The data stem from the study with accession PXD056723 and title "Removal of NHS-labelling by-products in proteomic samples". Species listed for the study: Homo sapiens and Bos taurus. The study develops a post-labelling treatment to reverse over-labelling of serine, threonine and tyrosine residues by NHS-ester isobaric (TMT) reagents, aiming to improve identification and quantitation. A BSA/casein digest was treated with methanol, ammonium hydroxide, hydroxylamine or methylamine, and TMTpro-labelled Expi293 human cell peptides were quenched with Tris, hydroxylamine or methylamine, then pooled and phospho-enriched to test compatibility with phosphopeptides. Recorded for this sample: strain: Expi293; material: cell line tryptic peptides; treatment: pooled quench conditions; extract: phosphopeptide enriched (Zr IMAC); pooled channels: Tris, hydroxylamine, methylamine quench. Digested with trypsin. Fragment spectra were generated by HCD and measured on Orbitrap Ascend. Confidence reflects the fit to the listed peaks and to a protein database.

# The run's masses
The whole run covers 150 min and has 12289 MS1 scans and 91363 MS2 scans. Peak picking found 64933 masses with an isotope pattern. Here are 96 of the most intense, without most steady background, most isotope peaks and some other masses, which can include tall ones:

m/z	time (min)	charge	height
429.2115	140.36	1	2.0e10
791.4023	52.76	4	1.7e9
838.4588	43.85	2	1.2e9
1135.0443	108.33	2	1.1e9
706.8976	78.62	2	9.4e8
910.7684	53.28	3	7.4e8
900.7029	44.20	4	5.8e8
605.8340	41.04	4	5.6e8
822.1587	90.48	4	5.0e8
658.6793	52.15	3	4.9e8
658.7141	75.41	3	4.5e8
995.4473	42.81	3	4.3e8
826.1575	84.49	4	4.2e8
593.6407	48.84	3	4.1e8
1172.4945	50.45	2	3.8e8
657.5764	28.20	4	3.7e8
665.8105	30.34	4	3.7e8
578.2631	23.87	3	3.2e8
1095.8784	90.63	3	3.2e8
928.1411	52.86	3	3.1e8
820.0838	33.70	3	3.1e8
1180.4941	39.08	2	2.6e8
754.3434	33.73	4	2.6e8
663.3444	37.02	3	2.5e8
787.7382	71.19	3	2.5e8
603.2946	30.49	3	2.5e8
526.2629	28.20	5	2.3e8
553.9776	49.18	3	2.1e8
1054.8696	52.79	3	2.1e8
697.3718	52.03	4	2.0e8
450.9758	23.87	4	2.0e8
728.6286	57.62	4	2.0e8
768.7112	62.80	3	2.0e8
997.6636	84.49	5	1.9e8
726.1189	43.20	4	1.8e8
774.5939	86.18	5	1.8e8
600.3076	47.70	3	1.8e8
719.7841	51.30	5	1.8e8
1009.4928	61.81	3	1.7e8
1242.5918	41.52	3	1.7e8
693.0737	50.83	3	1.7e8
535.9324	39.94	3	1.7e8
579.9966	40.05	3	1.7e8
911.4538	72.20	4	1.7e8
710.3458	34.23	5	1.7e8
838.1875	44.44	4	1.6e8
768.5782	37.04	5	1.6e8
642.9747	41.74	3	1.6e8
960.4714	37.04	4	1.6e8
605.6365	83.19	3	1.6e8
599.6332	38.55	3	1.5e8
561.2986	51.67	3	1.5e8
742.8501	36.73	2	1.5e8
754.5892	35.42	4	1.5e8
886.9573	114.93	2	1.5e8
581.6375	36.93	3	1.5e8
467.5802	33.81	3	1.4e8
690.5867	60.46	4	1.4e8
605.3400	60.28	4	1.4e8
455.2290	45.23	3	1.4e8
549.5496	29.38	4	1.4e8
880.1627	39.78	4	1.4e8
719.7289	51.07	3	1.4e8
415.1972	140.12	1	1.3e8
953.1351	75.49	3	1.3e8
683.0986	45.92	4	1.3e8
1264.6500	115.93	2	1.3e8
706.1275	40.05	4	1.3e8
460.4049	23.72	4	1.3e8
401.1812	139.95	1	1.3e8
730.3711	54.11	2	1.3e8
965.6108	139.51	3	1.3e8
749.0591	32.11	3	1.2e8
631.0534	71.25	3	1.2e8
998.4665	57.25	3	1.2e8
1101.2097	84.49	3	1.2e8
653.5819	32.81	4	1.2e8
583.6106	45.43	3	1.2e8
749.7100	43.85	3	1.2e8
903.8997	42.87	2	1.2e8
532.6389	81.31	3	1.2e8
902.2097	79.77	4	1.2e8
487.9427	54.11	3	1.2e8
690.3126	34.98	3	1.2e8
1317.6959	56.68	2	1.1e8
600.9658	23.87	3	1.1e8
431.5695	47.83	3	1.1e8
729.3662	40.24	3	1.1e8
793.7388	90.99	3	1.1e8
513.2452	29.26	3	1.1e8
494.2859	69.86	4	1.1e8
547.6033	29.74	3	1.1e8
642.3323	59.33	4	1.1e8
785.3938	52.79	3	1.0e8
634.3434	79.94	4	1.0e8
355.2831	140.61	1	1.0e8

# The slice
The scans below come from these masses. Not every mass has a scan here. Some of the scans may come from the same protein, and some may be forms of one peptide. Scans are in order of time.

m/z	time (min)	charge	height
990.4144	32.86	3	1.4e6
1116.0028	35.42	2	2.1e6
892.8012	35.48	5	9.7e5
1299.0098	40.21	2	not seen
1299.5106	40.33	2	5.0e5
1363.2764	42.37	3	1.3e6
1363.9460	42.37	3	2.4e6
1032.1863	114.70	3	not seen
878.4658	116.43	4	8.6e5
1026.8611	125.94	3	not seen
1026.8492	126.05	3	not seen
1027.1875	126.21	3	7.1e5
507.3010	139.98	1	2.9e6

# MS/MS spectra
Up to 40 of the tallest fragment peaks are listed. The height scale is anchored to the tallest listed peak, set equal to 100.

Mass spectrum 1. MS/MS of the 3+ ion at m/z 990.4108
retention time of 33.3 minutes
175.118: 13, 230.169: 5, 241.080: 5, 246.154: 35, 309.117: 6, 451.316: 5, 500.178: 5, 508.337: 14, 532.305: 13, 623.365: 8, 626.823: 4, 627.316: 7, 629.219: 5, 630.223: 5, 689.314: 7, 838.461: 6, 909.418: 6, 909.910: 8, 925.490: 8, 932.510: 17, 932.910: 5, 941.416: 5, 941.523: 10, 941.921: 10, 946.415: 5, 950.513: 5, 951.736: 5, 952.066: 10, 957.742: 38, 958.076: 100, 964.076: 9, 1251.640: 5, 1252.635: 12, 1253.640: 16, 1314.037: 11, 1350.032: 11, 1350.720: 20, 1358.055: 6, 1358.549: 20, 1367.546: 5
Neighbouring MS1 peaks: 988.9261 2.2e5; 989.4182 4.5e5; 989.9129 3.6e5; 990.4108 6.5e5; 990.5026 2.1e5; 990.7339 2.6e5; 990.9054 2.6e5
First choice: (+304.21)-ESRQEEMNS(+79.97)QQEEEEMETDAR
Est. probability: 0.35
Alternative assignments: (+304.21)-ES(+79.97)RQEEMNSQQEEEEMETDAR (prob. 0.15); (+304.21)-ESRQEEMNSQQEEEEMET(+79.97)DAR (prob. 0.05)
The site of the modification is ambiguous.
From: Splicing factor 3B subunit 2 (SF3B2, Q13435), if the peptide is right
Fragment assignments, taking the likeliest candidate: 175.118 y1, 246.154 y2, 689.314 b9-H3PO4++, 946.415 b13-H3PO4++, 957.742 p-H3PO4+++, 958.076 p-H3PO4+++ M+1

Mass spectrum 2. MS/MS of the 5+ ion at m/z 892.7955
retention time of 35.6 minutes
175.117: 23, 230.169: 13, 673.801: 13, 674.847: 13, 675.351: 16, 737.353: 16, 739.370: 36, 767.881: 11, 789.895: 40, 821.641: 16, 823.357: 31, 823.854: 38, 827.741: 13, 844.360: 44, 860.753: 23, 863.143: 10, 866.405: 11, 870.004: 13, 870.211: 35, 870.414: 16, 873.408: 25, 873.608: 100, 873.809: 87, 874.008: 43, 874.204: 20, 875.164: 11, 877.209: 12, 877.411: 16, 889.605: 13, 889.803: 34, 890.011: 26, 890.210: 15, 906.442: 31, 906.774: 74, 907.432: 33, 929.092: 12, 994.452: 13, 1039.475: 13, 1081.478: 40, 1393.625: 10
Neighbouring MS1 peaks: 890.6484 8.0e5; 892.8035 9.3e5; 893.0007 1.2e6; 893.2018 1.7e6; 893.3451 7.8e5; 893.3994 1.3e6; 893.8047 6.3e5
First choice: (+304.21)-TDRVGVEASEETPQTSSSSARPGT(+79.97)PSDHQSQEASQFER
Est. probability: 0.25
Alternative assignments: (+304.21)-TDRVGVEASEETPQTS(+79.97)SSSARPGTPSDHQSQEASQFER (prob. 0.15); (+304.21)-TDRVGVEASEETPQTSS(+79.97)SSARPGTPSDHQSQEASQFER (prob. 0.15); (+304.21)-TDRVGVEASEETPQTSSSS(+79.97)ARPGTPSDHQSQEASQFER (prob. 0.15)
The site of the modification is ambiguous.
From: GRB10-interacting GYF protein 2 (GIGYF2, Q6Y7W6), if the peptide is right
Fragment assignments, taking the likeliest candidate: 175.117 y1, 737.353 y6, 994.452 y8, 1081.478 y9, 673.801 y11++, 823.357 y14++, 674.847 b10++, 739.370 b11++, 789.895 b12++, 675.351 b10++ M+1, 823.854 y14++ M+1

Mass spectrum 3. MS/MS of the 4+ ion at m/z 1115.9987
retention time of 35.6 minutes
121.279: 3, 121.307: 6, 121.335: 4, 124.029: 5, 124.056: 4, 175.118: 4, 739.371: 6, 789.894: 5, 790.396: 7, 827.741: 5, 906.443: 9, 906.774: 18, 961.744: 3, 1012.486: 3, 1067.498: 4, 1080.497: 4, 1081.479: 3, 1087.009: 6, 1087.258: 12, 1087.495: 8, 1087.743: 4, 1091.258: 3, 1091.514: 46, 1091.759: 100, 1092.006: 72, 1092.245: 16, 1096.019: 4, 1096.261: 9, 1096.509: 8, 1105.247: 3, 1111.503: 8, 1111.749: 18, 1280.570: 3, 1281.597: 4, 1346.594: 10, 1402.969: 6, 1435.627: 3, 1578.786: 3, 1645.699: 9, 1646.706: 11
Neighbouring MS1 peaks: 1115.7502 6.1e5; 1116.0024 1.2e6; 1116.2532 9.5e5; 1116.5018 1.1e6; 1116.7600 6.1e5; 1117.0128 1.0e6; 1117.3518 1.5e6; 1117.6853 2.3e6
First choice: (+304.21)-TDRVGVEASEETPQTSSSSARPGT(+79.97)PSDHQSQEASQFER picked at isotope +1
Est. probability: 0.15
Alternative assignments: (+304.21)-TDRVGVEASEETPQTS(+79.97)SSSARPGTPSDHQSQEASQFER picked at isotope +1 (prob. 0.10); (+304.21)-TDRVGVEASEETPQTSS(+79.97)SSARPGTPSDHQSQEASQFER picked at isotope +1 (prob. 0.10); (+304.21)-TDRVGVEASEETPQTSSSS(+79.97)ARPGTPSDHQSQEASQFER picked at isotope +1 (prob. 0.10)
The site of the modification is ambiguous.
From: GRB10-interacting GYF protein 2 (GIGYF2, Q6Y7W6), if the peptide is right
Fragment assignments, taking the likeliest candidate: 175.118 y1, 1081.479 y9, 1346.594 y11, 1645.699 y14, 739.371 b11++, 1578.786 b12, 789.894 b12++, 1091.258 p-H3PO4++++, 1111.503 p-NH3++++, 790.396 b12++ M+1, 1091.514 p-H3PO4++++ M+1, 1091.759 p-H3PO4++++ M+2, 1092.006 p-H3PO4++++ M+3, 1111.749 p-NH3++++ M+1, 1646.706 y14 M+1

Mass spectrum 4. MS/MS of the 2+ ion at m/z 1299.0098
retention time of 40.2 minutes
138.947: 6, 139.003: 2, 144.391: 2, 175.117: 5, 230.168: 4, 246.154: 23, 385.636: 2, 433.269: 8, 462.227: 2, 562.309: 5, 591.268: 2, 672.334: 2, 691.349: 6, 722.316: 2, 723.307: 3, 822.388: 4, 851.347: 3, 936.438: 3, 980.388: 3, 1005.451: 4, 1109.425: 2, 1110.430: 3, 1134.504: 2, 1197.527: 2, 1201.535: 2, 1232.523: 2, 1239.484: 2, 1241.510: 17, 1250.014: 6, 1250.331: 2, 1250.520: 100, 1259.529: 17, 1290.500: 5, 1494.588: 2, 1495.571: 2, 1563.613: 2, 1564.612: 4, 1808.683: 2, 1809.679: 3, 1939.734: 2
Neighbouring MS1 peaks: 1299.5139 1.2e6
First choice: (+304.21)-QEEMNS(+79.97)QQEEEEMETDAR
Est. probability: 0.99
From: Splicing factor 3B subunit 2 (SF3B2, Q13435)
Fragment assignments: 175.117 y1, 246.154 y2, 462.227 y4, 591.268 y5, 722.316 y6, 851.347 y7, 980.388 y8, 1109.425 y9, 1494.588 y12, 433.269 b1, 562.309 b2, 691.349 b3, 822.388 b4, 936.438 b5, 1563.613 y13-H3PO4, 1808.683 y15-H3PO4, 1005.451 b6-H3PO4, 1250.014 p-H3PO4++, 1290.500 p-NH3++, 1564.612 y13-H3PO4 M+1, 1809.679 y15-H3PO4 M+1

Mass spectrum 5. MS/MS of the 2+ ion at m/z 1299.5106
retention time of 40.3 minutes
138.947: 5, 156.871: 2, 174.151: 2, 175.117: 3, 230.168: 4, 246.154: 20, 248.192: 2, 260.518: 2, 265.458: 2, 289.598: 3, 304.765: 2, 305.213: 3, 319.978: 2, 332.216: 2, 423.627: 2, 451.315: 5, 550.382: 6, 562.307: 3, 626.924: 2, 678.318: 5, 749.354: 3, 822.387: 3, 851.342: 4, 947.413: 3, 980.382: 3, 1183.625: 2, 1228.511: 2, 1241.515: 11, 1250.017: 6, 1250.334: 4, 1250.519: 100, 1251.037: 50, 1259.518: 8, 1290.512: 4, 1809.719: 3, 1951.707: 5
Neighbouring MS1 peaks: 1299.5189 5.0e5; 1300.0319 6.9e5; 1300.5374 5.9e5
First choice: (+304.21)-QEEMNS(+79.97)QQEEEEMETDAR picked at isotope +1
Est. probability: 0.85
From: Splicing factor 3B subunit 2 (SF3B2, Q13435)
Fragment assignments: 175.117 y1, 246.154 y2, 851.342 y7, 980.382 y8, 562.307 b2, 822.387 b4, 1250.017 p-H3PO4++, 305.213 intact tag, 1250.519 p-H3PO4++ M+1

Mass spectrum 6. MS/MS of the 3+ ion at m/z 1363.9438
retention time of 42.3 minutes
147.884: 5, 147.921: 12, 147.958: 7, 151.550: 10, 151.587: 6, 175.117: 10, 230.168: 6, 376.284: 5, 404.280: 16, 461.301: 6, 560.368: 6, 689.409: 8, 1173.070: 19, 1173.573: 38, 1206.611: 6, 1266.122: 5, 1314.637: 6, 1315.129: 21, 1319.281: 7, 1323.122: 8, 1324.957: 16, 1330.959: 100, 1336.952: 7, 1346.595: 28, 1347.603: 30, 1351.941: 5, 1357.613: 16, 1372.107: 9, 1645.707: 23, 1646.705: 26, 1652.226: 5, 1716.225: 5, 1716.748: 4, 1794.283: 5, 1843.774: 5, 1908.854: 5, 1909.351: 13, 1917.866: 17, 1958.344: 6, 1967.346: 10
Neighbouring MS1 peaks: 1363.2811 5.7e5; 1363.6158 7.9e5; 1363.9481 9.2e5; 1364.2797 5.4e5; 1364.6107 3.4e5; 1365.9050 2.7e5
First choice: (+304.21)-VGVEASEETPQ(+0.98)TSSSSARPGT(+79.97)PSDHQSQEASQFER picked at isotope +1
Est. probability: 0.30
Alternative assignments: (+304.21)-VGVEASEETPQTSSSSARPGT(+79.97)PSDHQSQEASQFER picked at isotope +2 (prob. 0.15)
The extra dalton could be deamidation or an isotope peak.
From: GRB10-interacting GYF protein 2 (GIGYF2, Q6Y7W6), if the peptide is right
Fragment assignments, taking the likeliest candidate: 175.117 y1, 1346.595 y11, 1645.707 y14, 404.280 b1, 461.301 b2, 560.368 b3, 689.409 b4, 1206.611 b9, 1372.107 b24++, 1716.225 y32-H3PO4++, 1794.283 y34-H3PO4++, 1173.573 b21-H3PO4++, 1323.122 b24-H3PO4++, 1908.854 b34-H3PO4++, 376.284 a1, 1347.603 y11 M+1, 1646.705 y14 M+1, 1909.351 b34-H3PO4++ M+1

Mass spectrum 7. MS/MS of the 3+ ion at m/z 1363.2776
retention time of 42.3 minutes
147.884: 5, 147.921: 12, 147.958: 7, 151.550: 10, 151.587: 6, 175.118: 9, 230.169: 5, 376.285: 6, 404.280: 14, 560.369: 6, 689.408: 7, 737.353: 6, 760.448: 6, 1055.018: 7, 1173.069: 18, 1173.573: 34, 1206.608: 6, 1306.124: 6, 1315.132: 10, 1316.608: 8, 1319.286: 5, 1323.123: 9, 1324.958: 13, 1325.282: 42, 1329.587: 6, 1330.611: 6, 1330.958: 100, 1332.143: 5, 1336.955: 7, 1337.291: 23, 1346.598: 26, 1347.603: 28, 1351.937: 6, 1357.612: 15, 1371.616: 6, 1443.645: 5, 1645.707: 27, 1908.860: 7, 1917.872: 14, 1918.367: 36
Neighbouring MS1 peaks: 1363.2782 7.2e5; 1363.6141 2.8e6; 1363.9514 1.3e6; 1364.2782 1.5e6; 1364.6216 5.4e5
First choice: (+304.21)-VGVEASEETPQTSSSSARPGT(+79.97)PSDHQSQEASQFER
Est. probability: 0.45
Alternative assignments: (+304.21)-VGVEASEETPQTS(+79.97)SSSARPGTPSDHQSQEASQFER (prob. 0.10); (+304.21)-VGVEASEETPQTSSSS(+79.97)ARPGTPSDHQSQEASQFER (prob. 0.10); (+304.21)-VGVEASEETPQTSS(+79.97)SSARPGTPSDHQSQEASQFER (prob. 0.10)
The site of the modification is ambiguous.
From: GRB10-interacting GYF protein 2 (GIGYF2, Q6Y7W6), if the peptide is right
Fragment assignments, taking the likeliest candidate: 175.118 y1, 737.353 y6, 1346.598 y11, 1645.707 y14, 404.280 b1, 560.369 b3, 689.408 b4, 760.448 b5, 1206.608 b9, 1371.616 b24++, 1173.069 b21-H3PO4++, 376.285 a1, 1330.611 p-H3PO4+++, 1357.612 p-NH3+++, 1173.573 b21-H3PO4++ M+1, 1347.603 y11 M+1

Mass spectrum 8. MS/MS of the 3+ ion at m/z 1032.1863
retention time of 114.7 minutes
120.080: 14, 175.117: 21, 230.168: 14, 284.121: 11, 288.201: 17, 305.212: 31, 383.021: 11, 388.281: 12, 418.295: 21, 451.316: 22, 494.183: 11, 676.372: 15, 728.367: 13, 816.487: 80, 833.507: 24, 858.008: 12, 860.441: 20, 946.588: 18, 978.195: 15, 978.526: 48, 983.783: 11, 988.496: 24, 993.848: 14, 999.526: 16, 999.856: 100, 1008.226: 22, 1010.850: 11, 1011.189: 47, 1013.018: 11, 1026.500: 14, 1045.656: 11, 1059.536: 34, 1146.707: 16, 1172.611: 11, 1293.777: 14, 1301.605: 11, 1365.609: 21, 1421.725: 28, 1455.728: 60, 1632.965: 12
First choice: (+304.21)-IEEAM(+15.99)DGSET(+79.97)PQLFTVLPEK(+304.21)R
Est. probability: 0.90
Alternative assignments: (+304.21)-IEEAM(+15.99)DGS(+79.97)ETPQLFTVLPEK(+304.21)R (prob. 0.10)
The site of the modification is ambiguous.
From: Splicing factor 3B subunit 2 (SF3B2, Q13435)
Fragment assignments, taking the likeliest candidate: 175.117 y1, 833.507 y4, 946.588 y5, 1045.656 y6, 1146.707 y7, 1293.777 y8, 816.487 y11++, 418.295 b1, 676.372 b3, 858.008 y12-H3PO4++, 1365.609 b10-H3PO4, 999.526 p-H3PO4+++, 1010.850 p-CH4SO+++, 1026.500 p-NH3+++, 120.080 immonium F, 305.212 intact tag

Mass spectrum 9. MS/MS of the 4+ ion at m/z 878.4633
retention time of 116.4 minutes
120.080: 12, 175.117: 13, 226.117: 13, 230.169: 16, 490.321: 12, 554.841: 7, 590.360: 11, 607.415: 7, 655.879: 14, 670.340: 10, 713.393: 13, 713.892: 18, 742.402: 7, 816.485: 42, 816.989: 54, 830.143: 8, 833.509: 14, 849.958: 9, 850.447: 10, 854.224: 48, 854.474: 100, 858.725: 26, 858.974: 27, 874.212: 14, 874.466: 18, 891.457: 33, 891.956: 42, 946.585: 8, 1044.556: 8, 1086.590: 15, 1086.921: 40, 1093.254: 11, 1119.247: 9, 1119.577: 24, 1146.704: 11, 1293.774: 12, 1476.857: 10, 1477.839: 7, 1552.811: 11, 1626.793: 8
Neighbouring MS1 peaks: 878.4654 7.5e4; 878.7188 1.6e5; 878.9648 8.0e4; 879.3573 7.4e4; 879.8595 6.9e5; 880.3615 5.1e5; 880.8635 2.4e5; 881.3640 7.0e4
Relative to scan 8, the neutral mass is about 416.29 Da heavier. The peaks in common include that scan's y1, y4, y5, y7, y8 and y11++.
First choice: (+304.21)-K(+304.21)IEEAMDGSET(+79.97)PQLFTVLPEK(+304.21)R
Est. probability: 0.75
Alternative assignments: (+304.21)-K(+304.21)IEEAMDGS(+79.97)ETPQLFTVLPEK(+304.21)R (prob. 0.25)
The site of the modification is ambiguous.
From: Splicing factor 3B subunit 2 (SF3B2, Q13435)
Fragment assignments, taking the likeliest candidate: 175.117 y1, 607.415 y2, 833.509 y4, 946.585 y5, 1146.704 y7, 1293.774 y8, 816.485 y11++, 490.321 b3++, 554.841 b4++, 590.360 b5++, 655.879 b6++, 713.393 b7++, 1552.811 b9-NH3, 891.457 b11-H3PO4++, 874.212 p-NH3++++, 120.080 immonium F, 713.892 b7++ M+1, 816.989 y11++ M+1, 874.466 p-NH3++++ M+1, 891.956 b11-H3PO4++ M+1

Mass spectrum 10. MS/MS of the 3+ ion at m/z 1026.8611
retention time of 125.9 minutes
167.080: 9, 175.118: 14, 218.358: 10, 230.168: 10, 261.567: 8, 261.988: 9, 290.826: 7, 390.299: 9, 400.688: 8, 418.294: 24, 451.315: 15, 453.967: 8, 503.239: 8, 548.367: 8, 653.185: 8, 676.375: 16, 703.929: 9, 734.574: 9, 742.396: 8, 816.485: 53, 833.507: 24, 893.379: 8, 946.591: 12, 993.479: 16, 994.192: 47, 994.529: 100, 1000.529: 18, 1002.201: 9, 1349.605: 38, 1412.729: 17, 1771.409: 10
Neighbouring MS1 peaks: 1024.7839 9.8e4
Compared with scan 8, the neutral mass is about 15.98 Da lighter. The peaks in common include scan 8's b1, b3, y1, y4, y5 and y11++.
First choice: (+304.21)-IEEAMDGSET(+79.97)PQLFTVLPEK(+304.21)R
Est. probability: 0.65
Alternative assignments: (+304.21)-IEEAMDGS(+79.97)ETPQLFTVLPEK(+304.21)R (prob. 0.25)
The site of the modification is ambiguous.
From: Splicing factor 3B subunit 2 (SF3B2, Q13435)
Fragment assignments, taking the likeliest candidate: 175.118 y1, 833.507 y4, 946.591 y5, 703.929 y9++, 816.485 y11++, 418.294 b1, 676.375 b3, 993.479 b6, 1349.605 b10-H3PO4, 390.299 a1, 994.192 p-H3PO4+++, 994.529 p-H3PO4+++ M+1

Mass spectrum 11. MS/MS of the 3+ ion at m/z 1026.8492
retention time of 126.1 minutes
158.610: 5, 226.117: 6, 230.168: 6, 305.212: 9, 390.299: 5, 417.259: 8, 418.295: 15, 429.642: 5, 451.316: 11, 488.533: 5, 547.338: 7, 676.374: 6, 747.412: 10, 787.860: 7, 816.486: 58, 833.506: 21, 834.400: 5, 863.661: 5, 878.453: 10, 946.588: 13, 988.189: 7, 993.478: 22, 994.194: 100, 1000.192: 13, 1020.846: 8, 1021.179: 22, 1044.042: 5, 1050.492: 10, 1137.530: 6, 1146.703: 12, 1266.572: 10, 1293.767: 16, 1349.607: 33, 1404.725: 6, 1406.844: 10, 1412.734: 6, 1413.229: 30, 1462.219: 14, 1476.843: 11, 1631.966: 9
Relative to scan 8, this peptide measures about 16.01 Da lighter. Recurring here: scan 8's b1, b3, y4, y5, y7, y8 and y11++.
First choice: (+304.21)-IEEAMDGSET(+79.97)PQLFTVLPEK(+304.21)R
Est. probability: 0.99
From: Splicing factor 3B subunit 2 (SF3B2, Q13435)
Fragment assignments: 833.506 y4, 417.259 y4++, 946.588 y5, 1146.703 y7, 1293.767 y8, 1406.844 y9, 1631.966 y11, 816.486 y11++, 418.295 b1, 547.338 b2, 676.374 b3, 747.412 b4, 878.453 b5, 993.478 b6, 1050.492 b7, 1137.530 b8, 1266.572 b9, 1349.607 b10-H3PO4, 390.299 a1, 994.194 p-H3PO4+++, 1020.846 p-H2O+++, 1021.179 p-NH3+++, 226.117 internal PQ, 305.212 intact tag

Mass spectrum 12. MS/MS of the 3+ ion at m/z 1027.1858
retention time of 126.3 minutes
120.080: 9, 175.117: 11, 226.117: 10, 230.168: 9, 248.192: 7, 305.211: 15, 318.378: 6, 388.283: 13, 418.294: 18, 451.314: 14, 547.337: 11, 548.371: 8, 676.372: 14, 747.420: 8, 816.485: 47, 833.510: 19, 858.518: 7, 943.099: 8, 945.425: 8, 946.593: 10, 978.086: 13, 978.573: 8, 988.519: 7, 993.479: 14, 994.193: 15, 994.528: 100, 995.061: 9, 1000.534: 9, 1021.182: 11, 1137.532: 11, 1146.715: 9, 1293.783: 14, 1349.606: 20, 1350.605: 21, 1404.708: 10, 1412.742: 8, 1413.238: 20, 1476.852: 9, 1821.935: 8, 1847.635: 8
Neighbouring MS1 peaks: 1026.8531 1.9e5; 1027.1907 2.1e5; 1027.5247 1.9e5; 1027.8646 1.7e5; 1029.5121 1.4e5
First choice: (+304.21)-IEEAMDGSET(+79.97)PQLFTVLPEK(+304.21)R picked at isotope +1
Est. probability: 0.95
From: Splicing factor 3B subunit 2 (SF3B2, Q13435)
Fragment assignments: 175.117 y1, 833.510 y4, 946.593 y5, 1146.715 y7, 1293.783 y8, 816.485 y11++, 418.294 b1, 547.337 b2, 676.372 b3, 747.420 b4, 993.479 b6, 1137.532 b8, 1349.606 b10-H3PO4, 994.193 p-H3PO4+++, 1021.182 p-NH3+++, 226.117 internal PQ, 120.080 immonium F, 305.211 intact tag, 994.528 p-H3PO4+++ M+1, 1350.605 b10-H3PO4 M+1

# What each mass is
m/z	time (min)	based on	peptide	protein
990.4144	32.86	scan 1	(+304.21)-ESRQEEMNS(+79.97)QQEEEEMETDAR (only a guess)	SF3B2, if the peptide is right
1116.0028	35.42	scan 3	(+304.21)-TDRVGVEASEETPQTSSSSARPGT(+79.97)PSDHQSQEASQFER picked at isotope +1 (only a guess)	GIGYF2, if the peptide is right
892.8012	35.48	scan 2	(+304.21)-TDRVGVEASEETPQTSSSSARPGT(+79.97)PSDHQSQEASQFER (only a guess)	GIGYF2, if the peptide is right
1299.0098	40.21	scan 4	(+304.21)-QEEMNS(+79.97)QQEEEEMETDAR	SF3B2
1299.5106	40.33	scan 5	(+304.21)-QEEMNS(+79.97)QQEEEEMETDAR picked at isotope +1	SF3B2
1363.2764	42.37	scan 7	(+304.21)-VGVEASEETPQTSSSSARPGT(+79.97)PSDHQSQEASQFER (only a guess)	GIGYF2, if the peptide is right
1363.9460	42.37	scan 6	(+304.21)-VGVEASEETPQ(+0.98)TSSSSARPGT(+79.97)PSDHQSQEASQFER picked at isotope +1 (only a guess)	GIGYF2, if the peptide is right
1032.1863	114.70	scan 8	(+304.21)-IEEAM(+15.99)DGSET(+79.97)PQLFTVLPEK(+304.21)R (site uncertain)	SF3B2
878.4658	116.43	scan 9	(+304.21)-K(+304.21)IEEAMDGSET(+79.97)PQLFTVLPEK(+304.21)R (site uncertain)	SF3B2
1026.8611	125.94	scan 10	(+304.21)-IEEAMDGSET(+79.97)PQLFTVLPEK(+304.21)R (site uncertain)	SF3B2
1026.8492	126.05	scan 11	(+304.21)-IEEAMDGSET(+79.97)PQLFTVLPEK(+304.21)R	SF3B2
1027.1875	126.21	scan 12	(+304.21)-IEEAMDGSET(+79.97)PQLFTVLPEK(+304.21)R picked at isotope +1	SF3B2
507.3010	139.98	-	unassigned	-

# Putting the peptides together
- Scans 4, 5, 8, 9, 10, 11 and 12: 3 peptides of Splicing factor 3B subunit 2 (SF3B2, Q13435). These scans cover residues 284-301 and 770-791 of its 895 residues. Scan 1 may belong here too.